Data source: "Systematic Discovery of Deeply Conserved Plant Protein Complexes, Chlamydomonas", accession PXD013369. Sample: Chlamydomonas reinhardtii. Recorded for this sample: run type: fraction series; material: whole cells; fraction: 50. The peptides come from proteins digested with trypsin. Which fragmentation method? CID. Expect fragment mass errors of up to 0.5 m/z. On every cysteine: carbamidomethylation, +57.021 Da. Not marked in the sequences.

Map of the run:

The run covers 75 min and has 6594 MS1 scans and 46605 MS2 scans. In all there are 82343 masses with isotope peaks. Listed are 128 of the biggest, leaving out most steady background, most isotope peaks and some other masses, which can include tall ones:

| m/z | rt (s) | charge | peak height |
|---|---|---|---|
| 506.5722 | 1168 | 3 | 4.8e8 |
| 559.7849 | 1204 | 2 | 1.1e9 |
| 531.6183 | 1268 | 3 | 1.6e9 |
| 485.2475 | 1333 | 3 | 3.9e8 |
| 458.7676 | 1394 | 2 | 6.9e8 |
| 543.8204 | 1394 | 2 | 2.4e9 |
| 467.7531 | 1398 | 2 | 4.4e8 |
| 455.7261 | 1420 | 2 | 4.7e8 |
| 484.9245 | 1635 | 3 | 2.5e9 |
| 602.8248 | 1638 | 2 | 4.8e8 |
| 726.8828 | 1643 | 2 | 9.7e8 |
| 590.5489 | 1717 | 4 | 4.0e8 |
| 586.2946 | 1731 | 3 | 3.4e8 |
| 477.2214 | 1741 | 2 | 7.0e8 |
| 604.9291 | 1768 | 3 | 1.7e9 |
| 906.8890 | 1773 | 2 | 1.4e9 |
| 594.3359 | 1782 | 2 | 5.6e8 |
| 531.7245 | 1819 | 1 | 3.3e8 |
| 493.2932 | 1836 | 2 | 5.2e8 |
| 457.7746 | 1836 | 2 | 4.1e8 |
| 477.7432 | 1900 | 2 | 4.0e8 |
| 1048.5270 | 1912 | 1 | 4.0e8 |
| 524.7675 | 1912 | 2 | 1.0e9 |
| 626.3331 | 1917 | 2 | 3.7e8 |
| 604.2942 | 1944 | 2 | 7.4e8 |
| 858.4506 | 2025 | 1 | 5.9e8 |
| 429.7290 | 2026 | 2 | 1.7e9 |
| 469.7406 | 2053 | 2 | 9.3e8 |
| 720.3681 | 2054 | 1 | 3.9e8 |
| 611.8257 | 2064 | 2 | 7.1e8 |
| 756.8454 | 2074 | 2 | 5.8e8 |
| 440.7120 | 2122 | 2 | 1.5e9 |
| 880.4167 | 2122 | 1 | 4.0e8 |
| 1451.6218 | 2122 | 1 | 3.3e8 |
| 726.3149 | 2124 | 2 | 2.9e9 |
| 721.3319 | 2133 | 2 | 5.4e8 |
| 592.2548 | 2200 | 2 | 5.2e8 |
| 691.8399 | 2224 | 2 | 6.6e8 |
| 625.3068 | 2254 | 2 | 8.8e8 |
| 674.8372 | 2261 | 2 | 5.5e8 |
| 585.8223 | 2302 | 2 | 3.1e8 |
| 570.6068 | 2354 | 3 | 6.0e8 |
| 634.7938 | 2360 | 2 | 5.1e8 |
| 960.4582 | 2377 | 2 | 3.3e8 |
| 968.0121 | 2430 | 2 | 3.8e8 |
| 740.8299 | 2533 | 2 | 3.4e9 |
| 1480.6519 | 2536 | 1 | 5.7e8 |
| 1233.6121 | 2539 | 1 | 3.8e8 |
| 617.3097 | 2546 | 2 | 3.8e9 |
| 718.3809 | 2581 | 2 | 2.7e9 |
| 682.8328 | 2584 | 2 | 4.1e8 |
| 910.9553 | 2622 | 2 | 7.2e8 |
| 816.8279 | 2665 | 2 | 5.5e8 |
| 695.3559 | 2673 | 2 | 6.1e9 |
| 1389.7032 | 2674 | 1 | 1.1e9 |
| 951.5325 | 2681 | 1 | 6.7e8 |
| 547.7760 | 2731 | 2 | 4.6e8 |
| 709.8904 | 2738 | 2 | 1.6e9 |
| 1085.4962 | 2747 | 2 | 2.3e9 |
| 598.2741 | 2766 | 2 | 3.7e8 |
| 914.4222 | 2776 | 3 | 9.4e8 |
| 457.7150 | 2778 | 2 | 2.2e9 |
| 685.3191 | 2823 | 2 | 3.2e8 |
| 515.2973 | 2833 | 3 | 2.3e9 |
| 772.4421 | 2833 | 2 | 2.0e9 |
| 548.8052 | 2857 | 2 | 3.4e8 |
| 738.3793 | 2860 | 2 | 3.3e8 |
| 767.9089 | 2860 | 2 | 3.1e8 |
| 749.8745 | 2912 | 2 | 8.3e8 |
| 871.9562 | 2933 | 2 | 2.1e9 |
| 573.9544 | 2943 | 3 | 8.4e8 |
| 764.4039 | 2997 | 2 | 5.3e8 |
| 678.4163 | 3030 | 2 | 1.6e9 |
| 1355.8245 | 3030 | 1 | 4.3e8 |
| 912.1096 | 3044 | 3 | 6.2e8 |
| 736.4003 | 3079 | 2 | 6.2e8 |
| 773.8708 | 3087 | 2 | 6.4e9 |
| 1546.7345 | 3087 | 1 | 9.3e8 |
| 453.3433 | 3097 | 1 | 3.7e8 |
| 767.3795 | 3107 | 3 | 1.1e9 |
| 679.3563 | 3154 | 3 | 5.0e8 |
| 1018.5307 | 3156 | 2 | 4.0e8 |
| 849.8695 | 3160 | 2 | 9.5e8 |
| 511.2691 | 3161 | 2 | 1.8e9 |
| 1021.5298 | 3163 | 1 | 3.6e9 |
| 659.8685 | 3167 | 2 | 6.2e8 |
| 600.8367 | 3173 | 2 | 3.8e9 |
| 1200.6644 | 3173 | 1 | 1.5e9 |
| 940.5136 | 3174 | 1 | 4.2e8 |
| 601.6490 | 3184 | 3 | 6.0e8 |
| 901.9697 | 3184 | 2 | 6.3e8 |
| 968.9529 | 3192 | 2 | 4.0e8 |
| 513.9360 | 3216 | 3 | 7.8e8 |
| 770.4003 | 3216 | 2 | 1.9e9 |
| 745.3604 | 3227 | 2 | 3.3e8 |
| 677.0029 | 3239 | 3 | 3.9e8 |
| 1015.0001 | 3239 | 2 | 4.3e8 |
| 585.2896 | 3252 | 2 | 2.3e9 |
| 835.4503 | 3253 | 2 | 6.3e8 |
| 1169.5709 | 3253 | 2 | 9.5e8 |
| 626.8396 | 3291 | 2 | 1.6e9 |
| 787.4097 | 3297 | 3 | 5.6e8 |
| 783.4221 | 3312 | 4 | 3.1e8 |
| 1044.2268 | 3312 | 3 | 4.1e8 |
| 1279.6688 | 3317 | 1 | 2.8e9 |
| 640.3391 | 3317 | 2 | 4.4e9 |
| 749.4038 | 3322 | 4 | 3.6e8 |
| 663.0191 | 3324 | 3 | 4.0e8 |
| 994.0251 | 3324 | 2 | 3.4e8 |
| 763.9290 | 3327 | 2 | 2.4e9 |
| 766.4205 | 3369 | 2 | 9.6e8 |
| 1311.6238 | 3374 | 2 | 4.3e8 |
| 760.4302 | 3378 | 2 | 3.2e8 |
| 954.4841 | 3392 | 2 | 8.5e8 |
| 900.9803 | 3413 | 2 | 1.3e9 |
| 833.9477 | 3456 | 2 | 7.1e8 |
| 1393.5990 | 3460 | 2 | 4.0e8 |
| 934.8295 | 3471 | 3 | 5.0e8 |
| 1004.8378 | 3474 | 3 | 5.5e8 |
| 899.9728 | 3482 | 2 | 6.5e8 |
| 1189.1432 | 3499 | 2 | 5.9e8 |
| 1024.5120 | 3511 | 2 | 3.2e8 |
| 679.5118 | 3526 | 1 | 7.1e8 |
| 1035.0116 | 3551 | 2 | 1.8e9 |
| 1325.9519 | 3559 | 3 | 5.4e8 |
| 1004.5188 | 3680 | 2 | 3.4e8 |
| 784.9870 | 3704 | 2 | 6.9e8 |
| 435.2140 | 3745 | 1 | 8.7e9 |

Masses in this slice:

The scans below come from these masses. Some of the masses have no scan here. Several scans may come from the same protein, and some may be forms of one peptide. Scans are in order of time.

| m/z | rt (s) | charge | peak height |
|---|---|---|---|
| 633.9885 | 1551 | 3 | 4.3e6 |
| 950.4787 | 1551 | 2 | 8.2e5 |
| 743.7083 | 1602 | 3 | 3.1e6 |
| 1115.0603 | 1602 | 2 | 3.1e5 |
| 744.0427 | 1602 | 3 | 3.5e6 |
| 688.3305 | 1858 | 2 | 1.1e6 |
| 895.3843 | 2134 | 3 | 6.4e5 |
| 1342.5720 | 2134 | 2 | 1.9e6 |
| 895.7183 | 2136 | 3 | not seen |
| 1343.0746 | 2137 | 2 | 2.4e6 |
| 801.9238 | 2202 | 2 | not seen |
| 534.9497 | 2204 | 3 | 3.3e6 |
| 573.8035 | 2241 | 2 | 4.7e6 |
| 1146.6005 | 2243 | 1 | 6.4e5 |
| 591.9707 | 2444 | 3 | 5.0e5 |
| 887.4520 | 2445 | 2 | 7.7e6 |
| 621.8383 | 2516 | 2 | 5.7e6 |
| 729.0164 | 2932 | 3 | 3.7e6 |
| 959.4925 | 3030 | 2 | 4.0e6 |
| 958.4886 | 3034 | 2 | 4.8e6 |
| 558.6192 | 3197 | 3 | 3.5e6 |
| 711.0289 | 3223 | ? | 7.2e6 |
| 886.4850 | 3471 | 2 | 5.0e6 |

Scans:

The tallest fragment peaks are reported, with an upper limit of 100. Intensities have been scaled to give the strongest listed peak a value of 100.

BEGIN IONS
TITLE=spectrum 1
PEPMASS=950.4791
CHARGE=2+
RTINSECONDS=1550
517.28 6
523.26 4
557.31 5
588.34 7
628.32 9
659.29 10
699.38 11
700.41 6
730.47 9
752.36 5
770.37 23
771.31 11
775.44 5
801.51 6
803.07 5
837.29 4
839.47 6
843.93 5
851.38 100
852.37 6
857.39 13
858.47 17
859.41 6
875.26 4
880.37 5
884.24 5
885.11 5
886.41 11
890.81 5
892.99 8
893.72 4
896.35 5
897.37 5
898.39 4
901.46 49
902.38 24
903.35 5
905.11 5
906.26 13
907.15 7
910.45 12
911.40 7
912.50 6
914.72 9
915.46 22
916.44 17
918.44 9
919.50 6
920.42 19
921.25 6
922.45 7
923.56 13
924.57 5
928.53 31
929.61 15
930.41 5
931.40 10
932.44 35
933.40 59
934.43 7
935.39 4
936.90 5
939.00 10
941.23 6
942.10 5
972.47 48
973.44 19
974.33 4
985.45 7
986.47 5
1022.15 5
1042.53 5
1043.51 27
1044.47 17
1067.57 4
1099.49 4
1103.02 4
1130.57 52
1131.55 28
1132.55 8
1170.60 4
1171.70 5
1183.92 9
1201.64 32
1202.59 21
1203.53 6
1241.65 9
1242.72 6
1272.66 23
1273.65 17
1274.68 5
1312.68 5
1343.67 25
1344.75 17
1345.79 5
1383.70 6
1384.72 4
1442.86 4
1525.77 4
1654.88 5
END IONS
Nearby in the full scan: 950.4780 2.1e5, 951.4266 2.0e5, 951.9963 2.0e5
Candidate peptides:
  AKEEVAAASAGGGAAAAAAEAR	99%
Fragment matches: 851.38 -> y(20)++, 1130.57 -> y(14), 972.47 -> y(12), 1201.64 -> y(15), 928.53 -> b(10), 1131.55 -> y(14) M+1, 1043.51 -> y(13), 1343.67 -> y(17), 1272.66 -> y(16), 770.37 -> b(8), 915.46 -> y(11), 1202.59 -> y(15) M+1, 973.44 -> y(12) M+1, 1273.65 -> y(16) M+1, 1344.75 -> y(17) M+1, 858.47 -> y(10), 1044.47 -> y(13) M+1, 929.61 -> b(10) M+1, 857.39 -> b(9), 910.45 -> b(10)-H2O, 771.31 -> b(8) M+1, 699.38 -> b(7), 659.29 -> y(7), 1241.65 -> b(15), 730.47 -> y(8), 628.32 -> b(6), 588.34 -> y(6), 985.45 -> b(11), 859.41 -> y(10) M+1, 801.51 -> y(9), 1242.72 -> b(15) M+1, 700.41 -> b(7) M+1, 1383.70 -> b(17), 839.47 -> b(9)-H2O, 517.28 -> y(5), 1042.53 -> b(12), 1312.68 -> b(16), 986.47 -> b(11) M+1, 897.37 -> y(11)-H2O, 752.36 -> b(8)-H2O, 557.31 -> b(5), 1654.88 -> b(20), 1099.49 -> b(13), 1384.72 -> b(17) M+1, 1170.60 -> b(14), 1442.86 -> y(18), 1525.77 -> b(19)

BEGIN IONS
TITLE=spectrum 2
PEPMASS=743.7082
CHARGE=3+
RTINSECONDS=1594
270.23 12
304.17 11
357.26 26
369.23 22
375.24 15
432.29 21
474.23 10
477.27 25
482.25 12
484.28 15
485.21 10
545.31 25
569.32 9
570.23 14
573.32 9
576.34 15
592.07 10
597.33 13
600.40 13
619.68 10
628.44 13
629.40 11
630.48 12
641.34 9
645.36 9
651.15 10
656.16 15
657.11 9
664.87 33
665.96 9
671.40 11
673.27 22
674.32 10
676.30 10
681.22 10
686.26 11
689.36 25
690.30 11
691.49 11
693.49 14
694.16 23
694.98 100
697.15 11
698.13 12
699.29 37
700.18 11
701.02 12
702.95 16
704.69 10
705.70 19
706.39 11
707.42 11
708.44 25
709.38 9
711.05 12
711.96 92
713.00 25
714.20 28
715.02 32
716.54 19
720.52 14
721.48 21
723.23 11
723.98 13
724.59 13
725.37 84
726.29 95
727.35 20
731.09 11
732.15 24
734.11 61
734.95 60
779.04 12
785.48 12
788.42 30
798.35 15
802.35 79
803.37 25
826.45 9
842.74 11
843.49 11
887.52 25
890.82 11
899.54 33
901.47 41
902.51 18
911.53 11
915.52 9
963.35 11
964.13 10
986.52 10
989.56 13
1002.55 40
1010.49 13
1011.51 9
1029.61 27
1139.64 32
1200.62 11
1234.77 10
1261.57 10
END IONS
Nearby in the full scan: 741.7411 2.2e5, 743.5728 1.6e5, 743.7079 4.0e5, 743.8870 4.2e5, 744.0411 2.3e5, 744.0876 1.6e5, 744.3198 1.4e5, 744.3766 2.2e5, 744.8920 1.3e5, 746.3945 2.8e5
Candidate peptides:
  LKEAQANAESSAQVEQLQER	99%
Fragment matches: 802.35 -> y(6), 901.47 -> y(7), 899.54 -> b(17)++, 664.87 -> b(13)++, 1029.61 -> y(8), 545.31 -> y(4), 803.37 -> y(6) M+1, 673.27 -> y(5), 432.29 -> y(3), 902.51 -> y(7) M+1, 570.23 -> b(5), 779.04 -> b(15)++, 1200.62 -> b(12), 304.17 -> y(2), 674.32 -> y(5) M+1, 826.45 -> b(8), 641.34 -> b(6)

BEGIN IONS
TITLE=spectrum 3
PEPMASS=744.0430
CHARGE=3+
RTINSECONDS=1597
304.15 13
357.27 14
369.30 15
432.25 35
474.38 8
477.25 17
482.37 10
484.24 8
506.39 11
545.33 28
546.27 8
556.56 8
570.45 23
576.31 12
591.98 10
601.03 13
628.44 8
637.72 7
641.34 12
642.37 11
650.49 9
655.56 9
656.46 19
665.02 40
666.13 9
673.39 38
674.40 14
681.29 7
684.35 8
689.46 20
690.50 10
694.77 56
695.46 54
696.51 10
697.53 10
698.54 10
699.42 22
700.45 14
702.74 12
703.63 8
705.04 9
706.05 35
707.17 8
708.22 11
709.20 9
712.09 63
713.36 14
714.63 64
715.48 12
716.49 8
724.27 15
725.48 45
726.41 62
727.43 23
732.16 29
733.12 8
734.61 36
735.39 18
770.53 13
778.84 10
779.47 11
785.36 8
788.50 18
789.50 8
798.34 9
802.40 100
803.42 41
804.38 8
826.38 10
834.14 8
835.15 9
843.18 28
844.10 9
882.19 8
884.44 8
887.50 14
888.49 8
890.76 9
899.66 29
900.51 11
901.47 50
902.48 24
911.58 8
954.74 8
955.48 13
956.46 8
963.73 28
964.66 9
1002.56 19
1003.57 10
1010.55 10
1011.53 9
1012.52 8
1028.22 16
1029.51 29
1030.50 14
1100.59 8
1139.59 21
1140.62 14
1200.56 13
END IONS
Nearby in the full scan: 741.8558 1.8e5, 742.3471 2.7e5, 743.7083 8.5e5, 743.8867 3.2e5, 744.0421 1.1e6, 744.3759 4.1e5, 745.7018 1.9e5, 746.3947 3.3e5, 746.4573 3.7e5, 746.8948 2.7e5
Candidate peptides:
  LKEAQANAESSAQVEQLQER selected as M+1	99%
Fragment matches: 802.40 -> y(6), 714.63 -> b(14)++, 901.47 -> y(7), 803.42 -> y(6) M+1, 665.02 -> b(13)++, 673.39 -> y(5), 706.05 -> y(19)+++ or b(14)-NH3++, 432.25 -> y(3), 899.66 -> b(17)++, 1029.51 -> y(8), 545.33 -> y(4), 843.18 -> b(16)++, 963.73 -> b(18)++, 902.48 -> y(7) M+1, 1028.22 -> b(19)++, 1030.50 -> y(8) M+1, 674.40 -> y(5) M+1, 304.15 -> y(2), 601.03 -> b(12)++, 955.48 -> b(9), 1200.56 -> b(12), 641.34 -> b(6), 778.84 -> b(15)++, 826.38 -> b(8), 546.27 -> y(4) M+1, 785.36 -> y(6)-NH3, 956.46 -> b(9) M+1, 1100.59 -> y(9), 834.14 -> b(16)-H2O++, 884.44 -> y(7)-NH3, 637.72 -> y(11)++

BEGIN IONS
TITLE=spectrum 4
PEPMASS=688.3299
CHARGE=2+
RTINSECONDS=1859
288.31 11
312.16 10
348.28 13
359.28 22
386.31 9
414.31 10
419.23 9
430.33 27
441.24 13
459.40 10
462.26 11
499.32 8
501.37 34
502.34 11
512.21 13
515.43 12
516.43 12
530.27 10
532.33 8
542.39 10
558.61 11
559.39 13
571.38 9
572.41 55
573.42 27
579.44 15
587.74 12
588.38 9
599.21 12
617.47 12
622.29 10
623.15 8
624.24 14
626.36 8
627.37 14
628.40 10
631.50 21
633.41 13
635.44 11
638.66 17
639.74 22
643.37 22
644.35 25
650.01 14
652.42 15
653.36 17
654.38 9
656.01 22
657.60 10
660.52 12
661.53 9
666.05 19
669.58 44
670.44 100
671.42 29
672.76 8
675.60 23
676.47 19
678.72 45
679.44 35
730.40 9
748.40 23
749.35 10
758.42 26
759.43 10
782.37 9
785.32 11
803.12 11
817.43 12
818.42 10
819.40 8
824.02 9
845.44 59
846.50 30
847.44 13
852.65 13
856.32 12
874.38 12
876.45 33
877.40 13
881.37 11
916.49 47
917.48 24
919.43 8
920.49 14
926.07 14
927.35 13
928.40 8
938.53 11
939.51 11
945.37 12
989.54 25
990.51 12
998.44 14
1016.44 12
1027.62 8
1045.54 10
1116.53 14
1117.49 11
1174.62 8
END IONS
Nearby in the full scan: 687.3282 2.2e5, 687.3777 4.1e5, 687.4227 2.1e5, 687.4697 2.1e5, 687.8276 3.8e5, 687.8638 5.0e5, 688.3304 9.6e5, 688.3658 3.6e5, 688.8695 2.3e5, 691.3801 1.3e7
Candidate peptides:
  EEAEASDAAAAALR selected as M+1	99%
Fragment matches: 845.44 -> y(9), 572.41 -> y(6), 916.49 -> y(10), 678.72 -> precursor-H2O++, 501.37 -> y(5), 846.50 -> y(9) M+1, 430.33 -> y(4), 573.42 -> y(6) M+1, 758.42 -> y(8), 917.48 -> y(10) M+1, 643.37 -> y(7), 359.28 -> y(3), 1116.53 -> y(12), 998.44 -> b(11)-H2O, 512.21 -> b(5)-H2O, 927.35 -> b(10)-H2O, 441.24 -> b(4)-H2O, 856.32 -> b(9)-H2O, 945.37 -> b(10), 599.21 -> b(6)-H2O, 874.38 -> b(9), 1016.44 -> b(11), 785.32 -> b(8)-H2O, 1117.49 -> y(12) M+1, 502.34 -> y(5) M+1, 288.31 -> y(2), 312.16 -> b(3)-H2O, 1045.54 -> y(11), 759.43 -> y(8) M+1, 530.27 -> b(5), 626.36 -> y(7)-NH3

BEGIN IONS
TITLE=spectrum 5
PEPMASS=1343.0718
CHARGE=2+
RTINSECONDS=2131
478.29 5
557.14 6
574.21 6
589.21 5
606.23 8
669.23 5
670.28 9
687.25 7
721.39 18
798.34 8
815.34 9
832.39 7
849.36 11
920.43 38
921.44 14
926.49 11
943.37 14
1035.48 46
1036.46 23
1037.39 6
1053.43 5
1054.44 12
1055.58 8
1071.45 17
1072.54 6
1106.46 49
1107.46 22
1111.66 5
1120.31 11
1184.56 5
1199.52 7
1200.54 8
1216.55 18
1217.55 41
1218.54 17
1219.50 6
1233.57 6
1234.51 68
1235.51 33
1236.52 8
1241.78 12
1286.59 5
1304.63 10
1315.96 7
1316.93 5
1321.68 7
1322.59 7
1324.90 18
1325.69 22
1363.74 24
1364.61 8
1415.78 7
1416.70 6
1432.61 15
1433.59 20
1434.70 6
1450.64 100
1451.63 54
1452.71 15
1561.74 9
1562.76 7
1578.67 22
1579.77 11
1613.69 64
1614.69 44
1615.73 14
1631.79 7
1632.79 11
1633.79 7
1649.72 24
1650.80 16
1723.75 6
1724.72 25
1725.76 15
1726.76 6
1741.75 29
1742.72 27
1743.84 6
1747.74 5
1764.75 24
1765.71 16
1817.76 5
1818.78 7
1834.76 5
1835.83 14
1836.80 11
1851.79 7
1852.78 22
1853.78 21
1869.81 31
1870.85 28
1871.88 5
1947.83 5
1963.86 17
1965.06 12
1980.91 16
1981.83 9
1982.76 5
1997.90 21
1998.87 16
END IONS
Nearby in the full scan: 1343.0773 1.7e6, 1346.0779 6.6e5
Candidate peptides:
  SDNEQLQQQYSEQADAQDQMEAK selected as M+1	40%
  SDNEQLQQQ(deam)YSEQADAQDQMEAK	30%
  SDNEQLQQQYSEQ(deam)ADAQDQMEAK	15%
  SDNEQLQQ(deam)QYSEQADAQDQMEAK	5%
The extra dalton could be deamidation or an isotope peak.
Fragment matches under the best match: 1450.64 -> y(13), 1234.51 -> y(11) or b(10), 1613.69 -> y(14), 1451.63 -> y(13) M+1, 1106.46 -> y(10), 1035.48 -> y(9), 1614.69 -> y(14) M+1, 1217.55 -> b(10)-NH3, 920.43 -> y(8), 1869.81 -> y(16), 1741.75 -> y(15), 1870.85 -> y(16) M+1, 1742.72 -> y(15) M+1, 1724.72 -> y(15)-NH3, 1764.75 -> b(15), 1649.72 -> b(14), 1363.74 -> y(12), 1036.46 -> y(9) M+1, 1578.67 -> b(13), 1107.46 -> y(10) M+1, 1852.78 -> y(16)-NH3, 1853.78 -> y(16)-NH3 M+1, 1997.90 -> y(17), 1433.59 -> b(12)-NH3 or y(13)-NH3, 1216.55 -> b(10)-H2O or y(11)-H2O, 721.39 -> y(6), 1218.54 -> b(10)-NH3 M+1, 1071.45 -> b(9), 1963.86 -> b(17), 1980.91 -> y(17)-NH3, 1998.87 -> y(17) M+1, 1650.80 -> b(14) M+1, 1765.71 -> b(15) M+1, 1725.76 -> y(15)-NH3 M+1, 1432.61 -> b(12)-H2O or y(13)-H2O, 1835.83 -> b(16), 943.37 -> b(8), 921.44 -> y(8) M+1, 1054.44 -> b(9)-NH3, 1241.78 -> y(21)++, 849.36 -> y(7), 1579.77 -> b(13) M+1, 926.49 -> b(8)-NH3 or y(16)-H2O++, 1632.79 -> b(14)-NH3, 1120.31 -> y(19)++, 1836.80 -> b(16) M+1, 1304.63 -> b(11)-NH3, 815.34 -> b(7), 1561.74 -> b(13)-NH3, 1981.83 -> y(17)-NH3 M+1, 670.28 -> b(6)-NH3, 798.34 -> b(7)-NH3, 1055.58 -> b(9)-NH3 M+1, 606.23 -> y(5), 1364.61 -> y(12) M+1, 1633.79 -> b(14)-NH3 M+1, 1818.78 -> b(16)-NH3, 1321.68 -> b(11), 1631.79 -> b(14)-H2O, 1851.79 -> y(16)-H2O, 832.39 -> y(7)-NH3, 687.25 -> b(6), 1322.59 -> b(11) M+1, 1562.76 -> b(13)-NH3 M+1, 1723.75 -> y(15)-H2O, 557.14 -> b(5)-NH3, 574.21 -> b(5), 1072.54 -> b(9) M+1, 1747.74 -> b(15)-NH3, 478.29 -> y(4), 1817.76 -> b(16)-H2O, 1053.43 -> b(9)-H2O, 669.23 -> b(6)-H2O, 589.21 -> y(5)-NH3, 1184.56 -> y(20)++

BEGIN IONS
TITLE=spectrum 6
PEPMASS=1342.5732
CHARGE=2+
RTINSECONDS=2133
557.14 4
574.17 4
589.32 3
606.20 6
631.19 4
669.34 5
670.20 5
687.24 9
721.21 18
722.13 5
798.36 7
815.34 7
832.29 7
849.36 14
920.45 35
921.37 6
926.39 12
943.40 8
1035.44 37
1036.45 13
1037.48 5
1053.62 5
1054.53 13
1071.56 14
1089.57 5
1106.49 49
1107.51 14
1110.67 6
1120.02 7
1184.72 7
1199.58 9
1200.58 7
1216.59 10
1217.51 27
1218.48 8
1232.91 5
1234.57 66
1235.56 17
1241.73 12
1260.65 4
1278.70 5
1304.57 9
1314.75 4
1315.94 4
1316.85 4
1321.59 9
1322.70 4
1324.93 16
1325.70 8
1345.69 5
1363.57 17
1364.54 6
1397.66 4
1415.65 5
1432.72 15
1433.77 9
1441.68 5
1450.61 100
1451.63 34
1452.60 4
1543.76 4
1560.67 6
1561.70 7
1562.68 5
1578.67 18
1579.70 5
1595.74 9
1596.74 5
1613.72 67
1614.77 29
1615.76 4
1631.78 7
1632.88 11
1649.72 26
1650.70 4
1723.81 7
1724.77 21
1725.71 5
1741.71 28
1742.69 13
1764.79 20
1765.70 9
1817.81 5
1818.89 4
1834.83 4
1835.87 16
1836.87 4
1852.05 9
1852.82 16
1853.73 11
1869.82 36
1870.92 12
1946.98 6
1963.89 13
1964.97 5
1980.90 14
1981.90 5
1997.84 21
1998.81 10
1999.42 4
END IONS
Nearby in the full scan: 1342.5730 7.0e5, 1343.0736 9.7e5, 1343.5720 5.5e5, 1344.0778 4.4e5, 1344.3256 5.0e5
Candidate peptides:
  SDNEQLQQQYSEQADAQDQMEAK	99%
Fragment matches: 1450.61 -> y(13), 1613.72 -> y(14), 1234.57 -> y(11) or b(10), 1106.49 -> y(10), 1035.44 -> y(9), 1869.82 -> y(16), 920.45 -> y(8), 1451.63 -> y(13) M+1, 1614.77 -> y(14) M+1, 1741.71 -> y(15), 1217.51 -> b(10)-NH3 or y(11)-NH3, 1649.72 -> b(14), 1724.77 -> y(15)-NH3, 1997.84 -> y(17), 1764.79 -> b(15), 1578.67 -> b(13), 721.21 -> y(6), 1363.57 -> y(12), 1835.87 -> b(16), 1852.82 -> y(16)-NH3, 1071.56 -> b(9), 849.36 -> y(7), 1980.90 -> y(17)-NH3, 1107.51 -> y(10) M+1, 1036.45 -> y(9) M+1, 1742.69 -> y(15) M+1, 1963.89 -> b(17), 1054.53 -> b(9)-NH3, 1870.92 -> y(16) M+1, 926.39 -> b(8)-NH3, 1241.73 -> y(21)++, 1853.73 -> y(16)-NH3 M+1, 1998.81 -> y(17) M+1, 1216.59 -> b(10)-H2O or y(11)-H2O, 1595.74 -> y(14)-H2O, 687.24 -> b(6), 1304.57 -> b(11)-NH3, 1765.70 -> b(15) M+1, 1321.59 -> b(11), 943.40 -> b(8), 1723.81 -> y(15)-H2O, 1120.02 -> y(19)++, 815.34 -> b(7), 1561.70 -> b(13)-NH3, 1184.72 -> y(20)++, 1631.78 -> b(14)-H2O, 798.36 -> b(7)-NH3, 832.29 -> y(7)-NH3, 1364.54 -> y(12) M+1, 1560.67 -> b(13)-H2O, 606.20 -> y(5), 921.37 -> y(8) M+1, 1579.70 -> b(13) M+1, 1725.71 -> y(15)-NH3 M+1, 1964.97 -> b(17) M+1, 1053.62 -> b(9)-H2O, 722.13 -> y(6) M+1, 669.34 -> b(6)-H2O, 1817.81 -> b(16)-H2O, 1981.90 -> y(17)-NH3 M+1, 1345.69 -> y(12)-H2O, 1562.68 -> b(13)-NH3 M+1, 574.17 -> b(5), 1322.70 -> b(11) M+1, 1836.87 -> b(16) M+1, 1650.70 -> b(14) M+1, 557.14 -> b(5)-NH3, 589.32 -> y(5)-NH3

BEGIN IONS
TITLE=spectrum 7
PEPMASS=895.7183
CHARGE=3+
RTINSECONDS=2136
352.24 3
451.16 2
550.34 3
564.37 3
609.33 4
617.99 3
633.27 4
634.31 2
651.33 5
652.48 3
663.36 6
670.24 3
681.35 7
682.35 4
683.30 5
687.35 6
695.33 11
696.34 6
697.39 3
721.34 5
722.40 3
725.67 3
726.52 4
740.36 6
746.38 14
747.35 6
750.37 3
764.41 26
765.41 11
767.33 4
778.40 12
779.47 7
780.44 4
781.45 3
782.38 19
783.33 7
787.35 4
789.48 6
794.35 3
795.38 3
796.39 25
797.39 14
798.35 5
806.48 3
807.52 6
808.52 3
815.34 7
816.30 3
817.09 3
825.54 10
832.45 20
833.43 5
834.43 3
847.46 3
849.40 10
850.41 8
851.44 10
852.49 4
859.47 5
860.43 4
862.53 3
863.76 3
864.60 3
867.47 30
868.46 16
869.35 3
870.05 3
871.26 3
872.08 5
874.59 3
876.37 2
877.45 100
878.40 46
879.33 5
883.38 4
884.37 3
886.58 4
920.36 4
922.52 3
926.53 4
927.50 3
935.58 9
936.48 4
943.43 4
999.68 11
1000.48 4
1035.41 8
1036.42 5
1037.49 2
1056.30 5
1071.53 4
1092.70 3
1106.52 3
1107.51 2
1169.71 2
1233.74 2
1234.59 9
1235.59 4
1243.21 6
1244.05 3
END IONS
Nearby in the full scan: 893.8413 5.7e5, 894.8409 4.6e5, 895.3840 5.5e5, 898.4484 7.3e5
Candidate peptides:
  SDNEQLQQQYSEQADAQDQMEAK selected as M+1	98%
Fragment matches: 832.45 -> y(7)-NH3, 999.68 -> y(17)++, 849.40 -> y(7), 825.54 -> b(14)++, 935.58 -> y(16)++, 1234.59 -> y(11) or b(10), 1035.41 -> y(9), 815.34 -> b(7), 687.35 -> b(6), 721.34 -> y(6), 1036.42 -> y(9) M+1, 833.43 -> y(7)-NH3 M+1, 920.36 -> y(8), 1071.53 -> b(9), 943.43 -> b(8), 1106.52 -> y(10), 670.24 -> b(6)-NH3, 816.30 -> b(7) M+1, 722.40 -> y(6) M+1, 1107.51 -> y(10) M+1

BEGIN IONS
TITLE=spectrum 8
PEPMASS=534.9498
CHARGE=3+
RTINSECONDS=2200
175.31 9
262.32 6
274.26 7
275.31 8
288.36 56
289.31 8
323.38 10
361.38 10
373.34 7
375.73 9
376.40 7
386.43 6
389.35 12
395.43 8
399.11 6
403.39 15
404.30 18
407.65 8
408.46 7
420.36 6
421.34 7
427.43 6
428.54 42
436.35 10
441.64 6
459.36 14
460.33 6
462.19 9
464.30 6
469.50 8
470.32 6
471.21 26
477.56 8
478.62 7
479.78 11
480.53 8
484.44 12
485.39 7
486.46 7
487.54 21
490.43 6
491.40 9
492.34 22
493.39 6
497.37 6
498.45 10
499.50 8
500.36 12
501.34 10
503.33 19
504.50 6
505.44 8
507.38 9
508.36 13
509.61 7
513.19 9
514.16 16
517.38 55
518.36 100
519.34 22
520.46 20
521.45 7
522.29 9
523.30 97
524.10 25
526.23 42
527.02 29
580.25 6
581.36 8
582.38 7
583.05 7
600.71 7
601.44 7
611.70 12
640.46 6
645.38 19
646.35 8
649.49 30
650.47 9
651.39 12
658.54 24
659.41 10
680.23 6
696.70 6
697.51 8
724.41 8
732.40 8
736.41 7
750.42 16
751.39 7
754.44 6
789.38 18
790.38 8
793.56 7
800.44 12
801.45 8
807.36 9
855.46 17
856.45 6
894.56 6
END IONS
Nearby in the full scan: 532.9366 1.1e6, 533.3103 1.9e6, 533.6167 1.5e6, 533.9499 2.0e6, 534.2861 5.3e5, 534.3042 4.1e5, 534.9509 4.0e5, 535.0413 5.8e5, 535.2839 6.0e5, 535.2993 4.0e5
Candidate peptides:
  QKLEVSEGSIEDLR	99%
Fragment matches: 288.36 -> y(2), 649.49 -> b(12)-H2O++, 658.54 -> b(12)++, 503.33 -> y(9)++, 645.38 -> y(5), 789.38 -> y(7), 403.39 -> y(3), 479.78 -> b(9)++, 436.35 -> b(8)++, 323.38 -> y(5)++, 175.31 -> y(1), 732.40 -> y(6), 395.43 -> y(7)++, 581.36 -> b(5)-NH3, 790.38 -> y(7) M+1, 646.35 -> y(5) M+1

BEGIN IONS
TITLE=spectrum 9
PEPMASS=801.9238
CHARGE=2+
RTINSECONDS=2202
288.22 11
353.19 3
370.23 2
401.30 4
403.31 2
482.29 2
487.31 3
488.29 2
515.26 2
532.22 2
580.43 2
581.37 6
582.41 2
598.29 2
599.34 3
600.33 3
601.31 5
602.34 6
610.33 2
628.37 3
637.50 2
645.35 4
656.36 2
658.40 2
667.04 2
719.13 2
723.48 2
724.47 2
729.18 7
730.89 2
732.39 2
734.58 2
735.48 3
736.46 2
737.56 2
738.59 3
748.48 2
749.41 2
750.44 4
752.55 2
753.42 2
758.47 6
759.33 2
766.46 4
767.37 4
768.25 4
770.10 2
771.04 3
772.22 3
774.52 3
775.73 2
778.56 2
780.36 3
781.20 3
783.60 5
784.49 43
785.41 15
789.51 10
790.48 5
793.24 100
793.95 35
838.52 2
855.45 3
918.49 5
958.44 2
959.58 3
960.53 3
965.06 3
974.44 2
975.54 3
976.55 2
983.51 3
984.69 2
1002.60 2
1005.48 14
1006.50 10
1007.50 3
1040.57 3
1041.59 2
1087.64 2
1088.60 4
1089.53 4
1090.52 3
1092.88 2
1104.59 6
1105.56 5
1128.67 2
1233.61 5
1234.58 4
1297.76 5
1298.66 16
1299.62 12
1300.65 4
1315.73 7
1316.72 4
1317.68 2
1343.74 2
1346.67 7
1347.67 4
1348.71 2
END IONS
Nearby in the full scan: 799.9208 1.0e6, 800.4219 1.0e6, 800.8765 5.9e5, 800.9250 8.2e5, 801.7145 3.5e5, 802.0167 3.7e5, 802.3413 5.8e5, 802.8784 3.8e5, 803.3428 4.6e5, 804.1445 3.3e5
Same neutral mass as scan 8, at another charge and at about the same time. The peaks in common include scan 8's y(2), y(5), y(6) and y(7).
Candidate peptides:
  QKLEVSEGSIEDLR	99%
Fragment matches: 793.24 -> precursor-H2O++, 1298.66 -> b(12)-NH3, 1005.48 -> y(9), 1299.62 -> b(12)-NH3 M+1, 288.22 -> y(2), 789.51 -> y(7), 1006.50 -> y(9) M+1, 1346.67 -> y(12), 1315.73 -> b(12), 1104.59 -> y(10), 581.37 -> b(5)-NH3, 1105.56 -> y(10) M+1, 790.48 -> y(7) M+1, 1233.61 -> y(11), 918.49 -> y(8), 645.35 -> y(5), 1347.67 -> y(12) M+1, 1316.72 -> b(12) M+1, 1234.58 -> y(11) M+1, 353.19 -> b(3)-NH3, 628.37 -> y(5)-NH3, 732.39 -> y(6), 582.41 -> b(5)-NH3 M+1, 532.22 -> y(4), 515.26 -> y(4)-NH3

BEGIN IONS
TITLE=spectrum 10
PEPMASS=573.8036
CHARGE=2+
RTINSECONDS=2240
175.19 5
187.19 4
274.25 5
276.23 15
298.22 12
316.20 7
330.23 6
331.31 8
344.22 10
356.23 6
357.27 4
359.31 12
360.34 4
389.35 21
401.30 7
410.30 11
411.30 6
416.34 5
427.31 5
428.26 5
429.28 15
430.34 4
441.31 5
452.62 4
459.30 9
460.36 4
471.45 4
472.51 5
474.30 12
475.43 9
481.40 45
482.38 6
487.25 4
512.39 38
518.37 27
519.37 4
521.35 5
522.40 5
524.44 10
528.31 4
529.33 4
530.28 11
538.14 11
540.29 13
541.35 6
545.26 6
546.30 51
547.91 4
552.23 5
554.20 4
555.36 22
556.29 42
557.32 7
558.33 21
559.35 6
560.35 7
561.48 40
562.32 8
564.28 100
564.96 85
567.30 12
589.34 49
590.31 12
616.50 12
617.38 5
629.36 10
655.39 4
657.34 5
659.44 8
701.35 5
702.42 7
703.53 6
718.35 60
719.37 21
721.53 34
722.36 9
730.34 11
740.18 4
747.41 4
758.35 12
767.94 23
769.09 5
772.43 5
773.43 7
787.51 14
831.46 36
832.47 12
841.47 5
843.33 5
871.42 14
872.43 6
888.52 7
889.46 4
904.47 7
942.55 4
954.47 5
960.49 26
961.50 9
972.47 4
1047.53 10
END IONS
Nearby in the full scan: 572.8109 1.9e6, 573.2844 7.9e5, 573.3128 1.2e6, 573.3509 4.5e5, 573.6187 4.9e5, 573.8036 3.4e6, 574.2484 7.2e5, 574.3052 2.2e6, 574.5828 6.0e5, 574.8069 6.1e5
Candidate peptides:
  VSELEAELTR	99%
Fragment matches: 564.96 -> precursor-H2O++, 718.35 -> y(6), 589.34 -> y(5), 831.46 -> y(7), 518.37 -> y(4), 960.49 -> y(8), 389.35 -> y(3), 558.33 -> b(5), 719.37 -> y(6) M+1, 429.28 -> b(4), 276.23 -> y(2), 871.42 -> b(8), 540.29 -> b(5)-H2O, 298.22 -> b(3)-H2O, 590.31 -> y(5) M+1, 758.35 -> b(7), 832.47 -> y(7) M+1, 530.28 -> a(5), 1047.53 -> y(9), 524.44 -> y(9)++, 629.36 -> b(6), 961.50 -> y(8) M+1, 316.20 -> b(3), 401.30 -> a(4), 559.35 -> b(5) M+1, 872.43 -> b(8) M+1, 541.35 -> b(5)-H2O M+1, 954.47 -> b(9)-H2O, 175.19 -> y(1), 701.35 -> y(6)-NH3, 187.19 -> b(2), 942.55 -> y(8)-H2O, 972.47 -> b(9), 430.34 -> b(4) M+1, 519.37 -> y(4) M+1

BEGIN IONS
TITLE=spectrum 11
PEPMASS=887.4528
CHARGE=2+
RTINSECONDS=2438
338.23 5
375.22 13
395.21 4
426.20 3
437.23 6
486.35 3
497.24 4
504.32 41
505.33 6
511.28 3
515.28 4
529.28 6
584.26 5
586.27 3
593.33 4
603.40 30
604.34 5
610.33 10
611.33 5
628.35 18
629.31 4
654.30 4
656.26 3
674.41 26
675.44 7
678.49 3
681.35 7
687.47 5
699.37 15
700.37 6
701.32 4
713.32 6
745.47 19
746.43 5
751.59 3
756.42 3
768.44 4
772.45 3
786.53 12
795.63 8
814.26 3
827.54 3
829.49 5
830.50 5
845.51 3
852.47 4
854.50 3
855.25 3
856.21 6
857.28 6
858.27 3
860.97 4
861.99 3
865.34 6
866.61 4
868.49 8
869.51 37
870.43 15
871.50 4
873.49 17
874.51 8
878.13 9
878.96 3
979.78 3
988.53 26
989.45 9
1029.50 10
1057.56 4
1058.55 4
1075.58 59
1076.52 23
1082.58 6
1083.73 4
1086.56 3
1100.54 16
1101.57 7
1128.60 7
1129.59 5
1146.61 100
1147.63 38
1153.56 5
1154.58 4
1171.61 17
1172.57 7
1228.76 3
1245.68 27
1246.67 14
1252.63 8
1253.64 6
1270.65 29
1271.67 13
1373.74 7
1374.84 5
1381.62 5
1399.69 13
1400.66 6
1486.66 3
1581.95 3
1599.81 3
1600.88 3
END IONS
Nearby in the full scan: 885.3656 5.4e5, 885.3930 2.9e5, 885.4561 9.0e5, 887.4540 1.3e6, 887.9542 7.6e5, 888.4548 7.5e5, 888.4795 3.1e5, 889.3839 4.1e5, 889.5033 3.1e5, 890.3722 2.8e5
Candidate peptides:
  LASEQVASDQAAVESLR	99%
Fragment matches: 1146.61 -> y(11), 1075.58 -> y(10), 504.32 -> y(4), 1147.63 -> y(11) M+1, 603.40 -> y(5), 1270.65 -> b(13), 1245.68 -> y(12), 674.41 -> y(6), 988.53 -> y(9), 1076.52 -> y(10) M+1, 745.47 -> y(7), 628.35 -> b(6), 873.49 -> y(8), 1171.61 -> b(12), 1100.54 -> b(11), 699.37 -> b(7), 1246.67 -> y(12) M+1, 1271.67 -> b(13) M+1, 375.22 -> y(3), 1399.69 -> b(14), 786.53 -> b(8) or y(15)-H2O++, 610.33 -> b(6)-H2O, 1029.50 -> b(10), 989.45 -> y(9) M+1, 874.51 -> y(8) M+1, 1252.63 -> b(13)-H2O, 1172.57 -> b(12) M+1, 1373.74 -> y(13), 1128.60 -> y(11)-H2O, 675.44 -> y(6) M+1, 681.35 -> b(7)-H2O, 1101.57 -> b(11) M+1, 529.28 -> b(5), 505.33 -> y(4) M+1, 1400.66 -> b(14) M+1, 437.23 -> y(8)++, 1082.58 -> b(11)-H2O, 700.37 -> b(7) M+1, 604.34 -> y(5) M+1, 1153.56 -> b(12)-H2O, 1374.84 -> y(13) M+1, 746.43 -> y(7) M+1, 1381.62 -> b(14)-H2O, 1058.55 -> y(10)-NH3, 629.31 -> b(6) M+1, 768.44 -> b(8)-H2O, 1083.73 -> b(11)-H2O M+1, 1057.56 -> y(10)-H2O, 1486.66 -> b(15), 511.28 -> b(5)-H2O, 1599.81 -> b(16), 1600.88 -> b(16) M+1

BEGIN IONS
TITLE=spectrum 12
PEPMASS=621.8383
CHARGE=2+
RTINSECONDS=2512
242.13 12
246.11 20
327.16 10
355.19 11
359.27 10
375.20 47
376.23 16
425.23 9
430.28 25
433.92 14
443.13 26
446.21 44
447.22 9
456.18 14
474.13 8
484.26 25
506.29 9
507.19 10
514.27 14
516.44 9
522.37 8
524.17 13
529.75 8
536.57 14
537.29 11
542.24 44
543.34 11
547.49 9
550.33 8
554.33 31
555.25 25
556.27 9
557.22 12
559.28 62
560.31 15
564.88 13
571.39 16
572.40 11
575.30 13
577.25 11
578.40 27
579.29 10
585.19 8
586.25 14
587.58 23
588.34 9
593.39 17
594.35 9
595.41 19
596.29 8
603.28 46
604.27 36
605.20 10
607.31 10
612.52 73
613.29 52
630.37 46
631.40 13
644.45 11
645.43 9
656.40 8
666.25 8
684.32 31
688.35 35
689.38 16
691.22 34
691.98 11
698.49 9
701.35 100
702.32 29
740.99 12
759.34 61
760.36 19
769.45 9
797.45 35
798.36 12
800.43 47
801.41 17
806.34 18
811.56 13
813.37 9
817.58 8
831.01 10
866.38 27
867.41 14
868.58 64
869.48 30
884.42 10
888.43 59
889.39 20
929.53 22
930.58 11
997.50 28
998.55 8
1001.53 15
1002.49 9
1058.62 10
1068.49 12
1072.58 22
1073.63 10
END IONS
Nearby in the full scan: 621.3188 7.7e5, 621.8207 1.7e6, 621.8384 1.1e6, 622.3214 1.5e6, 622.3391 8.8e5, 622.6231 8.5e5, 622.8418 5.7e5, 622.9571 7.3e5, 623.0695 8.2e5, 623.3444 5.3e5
Candidate peptides:
  VAALEAELAEAR	99%
Fragment matches: 612.52 -> precursor-H2O++, 868.58 -> b(9), 559.28 -> y(5), 759.34 -> y(7), 888.43 -> y(8), 375.20 -> y(3), 446.21 -> y(4), 688.35 -> y(6), 797.45 -> b(8), 684.32 -> b(7), 869.48 -> b(9) M+1, 997.50 -> b(10), 484.26 -> b(5), 1072.58 -> y(10), 889.39 -> y(8) M+1, 246.11 -> y(2), 760.36 -> y(7) M+1, 376.23 -> y(3) M+1, 689.38 -> y(6) M+1, 1001.53 -> y(9), 560.31 -> y(5) M+1, 1068.49 -> b(11), 242.13 -> b(3), 798.36 -> b(8) M+1, 355.19 -> b(4), 537.29 -> b(6)-H2O, 1073.63 -> y(10) M+1, 1002.49 -> y(9) M+1, 447.22 -> y(4) M+1, 998.55 -> b(10) M+1

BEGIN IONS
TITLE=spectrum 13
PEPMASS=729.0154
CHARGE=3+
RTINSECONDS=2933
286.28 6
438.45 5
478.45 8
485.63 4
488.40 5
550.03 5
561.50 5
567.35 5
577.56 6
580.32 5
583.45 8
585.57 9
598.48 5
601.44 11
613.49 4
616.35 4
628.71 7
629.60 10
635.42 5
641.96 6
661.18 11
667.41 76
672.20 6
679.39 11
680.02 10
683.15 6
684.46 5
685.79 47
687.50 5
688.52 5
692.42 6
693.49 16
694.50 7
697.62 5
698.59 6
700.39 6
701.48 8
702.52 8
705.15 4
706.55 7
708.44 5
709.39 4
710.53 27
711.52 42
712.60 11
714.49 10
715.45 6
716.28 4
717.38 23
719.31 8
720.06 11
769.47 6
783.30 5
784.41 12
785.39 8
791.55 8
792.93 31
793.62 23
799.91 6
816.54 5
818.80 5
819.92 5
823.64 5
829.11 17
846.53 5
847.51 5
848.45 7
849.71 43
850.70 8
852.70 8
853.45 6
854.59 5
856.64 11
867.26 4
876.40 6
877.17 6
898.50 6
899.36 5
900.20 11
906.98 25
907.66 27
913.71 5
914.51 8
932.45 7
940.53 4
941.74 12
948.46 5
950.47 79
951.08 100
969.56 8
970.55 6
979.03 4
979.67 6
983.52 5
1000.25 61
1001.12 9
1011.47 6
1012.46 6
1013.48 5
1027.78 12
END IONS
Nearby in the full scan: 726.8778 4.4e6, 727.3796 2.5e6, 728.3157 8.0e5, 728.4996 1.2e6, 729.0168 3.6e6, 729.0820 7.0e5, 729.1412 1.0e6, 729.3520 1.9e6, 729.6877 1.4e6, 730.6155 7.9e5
Candidate peptides:
  GEVSDLQSSLAEAEAHSGELR	99%
Fragment matches: 950.47 -> y(18)++, 667.41 -> y(19)+++, 1000.25 -> y(19)++, 685.79 -> y(13)++, 849.71 -> y(16)++, 792.93 -> y(15)++, 906.98 -> y(17)++, 601.44 -> b(6), 856.64 -> b(17)++, 585.57 -> y(11)++, 969.56 -> y(9), 970.55 -> y(9) M+1, 286.28 -> b(3), 769.47 -> y(7)

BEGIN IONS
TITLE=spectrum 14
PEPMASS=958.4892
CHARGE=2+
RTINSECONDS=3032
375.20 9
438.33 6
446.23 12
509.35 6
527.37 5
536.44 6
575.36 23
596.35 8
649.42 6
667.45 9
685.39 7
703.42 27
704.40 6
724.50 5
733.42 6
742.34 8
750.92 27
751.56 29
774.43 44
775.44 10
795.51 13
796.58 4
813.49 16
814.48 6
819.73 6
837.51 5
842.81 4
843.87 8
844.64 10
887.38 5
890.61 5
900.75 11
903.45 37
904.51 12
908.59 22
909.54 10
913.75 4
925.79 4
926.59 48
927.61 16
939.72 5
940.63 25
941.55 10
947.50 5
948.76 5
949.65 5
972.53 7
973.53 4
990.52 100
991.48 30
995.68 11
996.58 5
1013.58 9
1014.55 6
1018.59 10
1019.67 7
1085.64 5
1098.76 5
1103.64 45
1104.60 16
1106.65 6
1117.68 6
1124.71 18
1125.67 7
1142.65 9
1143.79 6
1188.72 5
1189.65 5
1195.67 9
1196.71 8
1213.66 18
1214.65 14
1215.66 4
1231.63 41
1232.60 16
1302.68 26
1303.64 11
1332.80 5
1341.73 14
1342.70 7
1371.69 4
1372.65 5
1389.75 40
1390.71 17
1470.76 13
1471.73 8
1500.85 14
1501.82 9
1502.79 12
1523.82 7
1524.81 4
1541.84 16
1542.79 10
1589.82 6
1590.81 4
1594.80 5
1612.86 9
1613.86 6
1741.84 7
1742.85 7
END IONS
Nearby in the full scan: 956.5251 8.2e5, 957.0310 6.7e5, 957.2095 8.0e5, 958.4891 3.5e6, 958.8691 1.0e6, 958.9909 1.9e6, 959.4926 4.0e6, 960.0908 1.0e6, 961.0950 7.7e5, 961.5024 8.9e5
Candidate peptides:
  AALASLSAQLSEAQEAAER	99%
Fragment matches: 990.52 -> y(9), 926.59 -> b(10), 1103.64 -> y(10), 774.43 -> y(7), 1231.63 -> y(11), 1389.75 -> y(13), 903.45 -> y(8), 991.48 -> y(9) M+1, 703.42 -> y(6), 1302.68 -> y(12), 575.36 -> y(5), 908.59 -> b(10)-H2O, 1124.71 -> b(12)-H2O, 1213.66 -> b(13), 1390.71 -> y(13) M+1, 927.61 -> b(10) M+1, 1232.60 -> y(11) M+1, 1104.60 -> y(10) M+1, 1541.84 -> b(16), 813.49 -> b(9), 1341.73 -> b(14), 795.51 -> b(9)-H2O or y(15)++, 1470.76 -> b(15), 446.23 -> y(4), 1502.79 -> y(14), 904.51 -> y(8) M+1, 995.68 -> b(11)-H2O, 1303.64 -> y(12) M+1, 775.44 -> y(7) M+1, 1542.79 -> b(16) M+1, 1142.65 -> b(12), 1013.58 -> b(11), 667.45 -> b(8)-H2O, 1195.67 -> b(13)-H2O, 375.20 -> y(3), 1612.86 -> b(17), 1471.73 -> b(15) M+1, 596.35 -> b(7)-H2O, 1342.70 -> b(14) M+1, 1741.84 -> b(18), 972.53 -> y(9)-H2O, 1523.82 -> b(16)-H2O, 1742.85 -> b(18) M+1, 1589.82 -> y(15), 1014.55 -> b(11) M+1, 1143.79 -> b(12) M+1, 704.40 -> y(6) M+1, 1613.86 -> b(17) M+1, 814.48 -> b(9) M+1, 509.35 -> b(6)-H2O, 1085.64 -> y(10)-H2O, 527.37 -> b(6), 1372.65 -> y(13)-NH3, 1594.80 -> b(17)-H2O, 1371.69 -> y(13)-H2O, 1590.81 -> y(15) M+1

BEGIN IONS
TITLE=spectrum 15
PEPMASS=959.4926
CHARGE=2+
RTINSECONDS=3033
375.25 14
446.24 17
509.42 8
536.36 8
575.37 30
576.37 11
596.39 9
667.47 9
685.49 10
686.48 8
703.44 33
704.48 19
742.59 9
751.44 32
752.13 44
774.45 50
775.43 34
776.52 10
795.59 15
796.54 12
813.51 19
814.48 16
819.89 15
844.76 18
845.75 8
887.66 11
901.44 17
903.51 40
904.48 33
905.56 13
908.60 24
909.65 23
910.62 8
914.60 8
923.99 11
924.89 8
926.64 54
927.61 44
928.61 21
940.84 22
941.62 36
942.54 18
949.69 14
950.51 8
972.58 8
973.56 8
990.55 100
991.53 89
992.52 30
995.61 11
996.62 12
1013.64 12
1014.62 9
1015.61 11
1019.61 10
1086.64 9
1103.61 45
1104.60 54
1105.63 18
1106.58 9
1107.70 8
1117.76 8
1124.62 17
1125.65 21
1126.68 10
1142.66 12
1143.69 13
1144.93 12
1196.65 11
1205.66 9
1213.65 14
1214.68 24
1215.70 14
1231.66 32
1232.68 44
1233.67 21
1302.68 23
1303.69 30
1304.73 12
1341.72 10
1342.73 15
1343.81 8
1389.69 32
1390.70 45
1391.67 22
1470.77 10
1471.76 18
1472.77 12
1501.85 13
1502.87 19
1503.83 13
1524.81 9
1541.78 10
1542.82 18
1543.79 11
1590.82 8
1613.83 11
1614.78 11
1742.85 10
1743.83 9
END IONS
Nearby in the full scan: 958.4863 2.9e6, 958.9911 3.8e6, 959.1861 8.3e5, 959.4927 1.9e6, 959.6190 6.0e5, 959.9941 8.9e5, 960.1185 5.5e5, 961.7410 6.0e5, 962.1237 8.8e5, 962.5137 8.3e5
Candidate peptides:
  AALASLSAQLSEAQEAAER selected as M+2	98%
Fragment matches: 990.55 -> y(9), 926.64 -> b(10), 774.45 -> y(7), 1103.61 -> y(10), 752.13 -> y(14)++, 903.51 -> y(8), 703.44 -> y(6), 1389.69 -> y(13), 1231.66 -> y(11), 575.37 -> y(5), 1214.68 -> y(11)-NH3, 908.60 -> b(10)-H2O, 1302.68 -> y(12), 1125.65 -> b(12)-NH3, 1502.87 -> y(14), 813.51 -> b(9), 704.48 -> y(6) M+1, 1124.62 -> b(12)-H2O, 446.24 -> y(4), 795.59 -> y(15)++ or b(9)-H2O, 375.25 -> y(3), 1215.70 -> y(11)-NH3 M+1, 949.69 -> precursor-H2O++, 1213.65 -> b(13) or y(11)-H2O, 1503.83 -> y(14) M+1, 996.62 -> b(11)-NH3, 1013.64 -> b(11), 1142.66 -> b(12), 887.66 -> y(17)++, 995.61 -> b(11)-H2O, 576.37 -> y(5) M+1, 1196.65 -> b(13)-NH3, 1126.68 -> b(12)-NH3 M+1, 1341.72 -> b(14), 685.49 -> b(8), 1470.77 -> b(15), 1541.78 -> b(16), 667.47 -> b(8)-H2O, 596.39 -> b(7)-H2O, 1014.62 -> b(11) M+1, 1086.64 -> y(10)-NH3, 1524.81 -> b(16)-NH3, 509.42 -> b(6)-H2O

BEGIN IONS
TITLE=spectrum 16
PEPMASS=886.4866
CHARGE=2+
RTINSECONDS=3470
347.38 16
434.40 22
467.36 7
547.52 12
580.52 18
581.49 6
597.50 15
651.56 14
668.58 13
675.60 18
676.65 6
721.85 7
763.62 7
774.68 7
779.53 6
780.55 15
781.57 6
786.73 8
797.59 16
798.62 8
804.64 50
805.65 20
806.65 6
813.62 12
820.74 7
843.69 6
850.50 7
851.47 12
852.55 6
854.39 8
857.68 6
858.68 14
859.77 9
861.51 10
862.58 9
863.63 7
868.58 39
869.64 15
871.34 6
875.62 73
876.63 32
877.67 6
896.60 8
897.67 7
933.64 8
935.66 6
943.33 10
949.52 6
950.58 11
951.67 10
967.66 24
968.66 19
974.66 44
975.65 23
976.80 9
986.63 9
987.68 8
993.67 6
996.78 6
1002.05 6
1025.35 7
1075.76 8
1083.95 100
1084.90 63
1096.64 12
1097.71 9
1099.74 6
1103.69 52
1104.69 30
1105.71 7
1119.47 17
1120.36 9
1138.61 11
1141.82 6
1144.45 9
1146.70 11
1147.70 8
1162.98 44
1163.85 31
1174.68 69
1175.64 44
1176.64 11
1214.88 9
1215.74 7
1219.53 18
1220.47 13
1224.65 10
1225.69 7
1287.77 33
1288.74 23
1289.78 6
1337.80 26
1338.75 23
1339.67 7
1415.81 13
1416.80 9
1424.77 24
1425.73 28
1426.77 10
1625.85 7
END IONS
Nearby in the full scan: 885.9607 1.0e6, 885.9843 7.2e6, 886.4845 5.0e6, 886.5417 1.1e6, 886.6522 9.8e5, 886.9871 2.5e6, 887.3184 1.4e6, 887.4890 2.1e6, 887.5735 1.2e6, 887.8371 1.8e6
Candidate peptides:
  GLNAQLAEVAEQLSSLK selected as M+1	99%
Fragment matches: 875.62 -> y(8), 1174.68 -> y(11), 1103.69 -> y(10), 804.64 -> y(7), 1175.64 -> y(11) M+1, 974.66 -> y(9), 1287.77 -> y(12), 876.63 -> y(8) M+1, 1104.69 -> y(10) M+1, 1337.80 -> b(13), 1424.77 -> b(14), 967.66 -> b(10), 1338.75 -> b(13) M+1, 1288.74 -> y(12) M+1, 975.65 -> y(9) M+1, 434.40 -> y(4), 805.65 -> y(7) M+1, 675.60 -> y(6), 580.52 -> b(6)-NH3, 347.38 -> y(3), 797.59 -> b(8), 780.55 -> b(8)-NH3, 597.50 -> b(6), 651.56 -> b(7)-NH3, 1415.81 -> y(13), 668.58 -> b(7), 1096.64 -> b(11), 547.52 -> y(5), 950.58 -> b(10)-NH3, 1224.65 -> b(12), 1416.80 -> y(13) M+1, 1097.71 -> b(11) M+1, 896.60 -> b(9), 798.62 -> b(8) M+1, 467.36 -> b(5)-NH3, 1225.69 -> b(12) M+1, 581.49 -> b(6)-NH3 M+1, 676.65 -> y(6) M+1, 949.52 -> b(10)-H2O, 781.57 -> b(8)-NH3 M+1, 779.53 -> b(8)-H2O

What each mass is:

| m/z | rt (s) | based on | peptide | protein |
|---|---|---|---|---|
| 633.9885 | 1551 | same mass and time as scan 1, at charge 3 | AKEEVAAASAGGGAAAAAAEAR | Methyl-accepting transducer domain-containing protein (A0A2K3D5H8) |
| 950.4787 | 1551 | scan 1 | AKEEVAAASAGGGAAAAAAEAR | Methyl-accepting transducer domain-containing protein (A0A2K3D5H8) |
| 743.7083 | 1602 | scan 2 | LKEAQANAESSAQVEQLQER | Methyl-accepting transducer domain-containing protein (A0A2K3D5H8) |
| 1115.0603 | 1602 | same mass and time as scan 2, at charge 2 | LKEAQANAESSAQVEQLQER | Methyl-accepting transducer domain-containing protein (A0A2K3D5H8) |
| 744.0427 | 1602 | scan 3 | LKEAQANAESSAQVEQLQER selected as M+1 | Methyl-accepting transducer domain-containing protein (A0A2K3D5H8) |
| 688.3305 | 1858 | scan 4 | EEAEASDAAAAALR selected as M+1 | Methyl-accepting transducer domain-containing protein (A0A2K3D5H8) |
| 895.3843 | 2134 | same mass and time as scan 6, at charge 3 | SDNEQLQQQYSEQADAQDQMEAK | Methyl-accepting transducer domain-containing protein (A0A2K3D5H8) |
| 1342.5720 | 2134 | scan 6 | SDNEQLQQQYSEQADAQDQMEAK | Methyl-accepting transducer domain-containing protein (A0A2K3D5H8) |
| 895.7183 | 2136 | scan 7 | SDNEQLQQQYSEQADAQDQMEAK selected as M+1 | Methyl-accepting transducer domain-containing protein (A0A2K3D5H8) |
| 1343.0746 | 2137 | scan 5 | SDNEQLQQQYSEQADAQDQMEAK selected as M+1 (uncertain) | Methyl-accepting transducer domain-containing protein (A0A2K3D5H8) |
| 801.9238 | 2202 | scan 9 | QKLEVSEGSIEDLR | Methyl-accepting transducer domain-containing protein (A0A2K3D5H8) |
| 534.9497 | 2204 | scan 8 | QKLEVSEGSIEDLR | Methyl-accepting transducer domain-containing protein (A0A2K3D5H8) |
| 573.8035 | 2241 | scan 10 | VSELEAELTR | Methyl-accepting transducer domain-containing protein (A0A2K3D5H8) |
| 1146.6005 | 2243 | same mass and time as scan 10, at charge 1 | VSELEAELTR | Methyl-accepting transducer domain-containing protein (A0A2K3D5H8) |
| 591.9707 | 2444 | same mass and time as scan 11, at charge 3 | LASEQVASDQAAVESLR | Methyl-accepting transducer domain-containing protein (A0A2K3D5H8) |
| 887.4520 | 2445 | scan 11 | LASEQVASDQAAVESLR | Methyl-accepting transducer domain-containing protein (A0A2K3D5H8) |
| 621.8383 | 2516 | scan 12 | VAALEAELAEAR | Methyl-accepting transducer domain-containing protein (A0A2K3D5H8) |
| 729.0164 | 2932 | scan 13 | GEVSDLQSSLAEAEAHSGELR | Methyl-accepting transducer domain-containing protein (A0A2K3D5H8) |
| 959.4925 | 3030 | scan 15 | AALASLSAQLSEAQEAAER selected as M+2 | Methyl-accepting transducer domain-containing protein (A0A2K3D5H8) |
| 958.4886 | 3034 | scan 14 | AALASLSAQLSEAQEAAER | Methyl-accepting transducer domain-containing protein (A0A2K3D5H8) |
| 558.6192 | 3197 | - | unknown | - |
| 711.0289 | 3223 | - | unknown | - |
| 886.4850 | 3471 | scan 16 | GLNAQLAEVAEQLSSLK selected as M+1 | Methyl-accepting transducer domain-containing protein (A0A2K3D5H8) |

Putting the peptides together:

- Scans 1, 2, 3, 4, 5, 6, 7, 8, 9, 10, 11, 12, 13, 14, 15 and 16: 11 peptides of Methyl-accepting transducer domain-containing protein (CHLRE_12g560450v5, A0A2K3D5H8). These scans cover residues 456-467, 518-531, 576-585, 614-635, 659-689, 704-726, 793-830, 838-856 and 952-971 of its 2396 residues.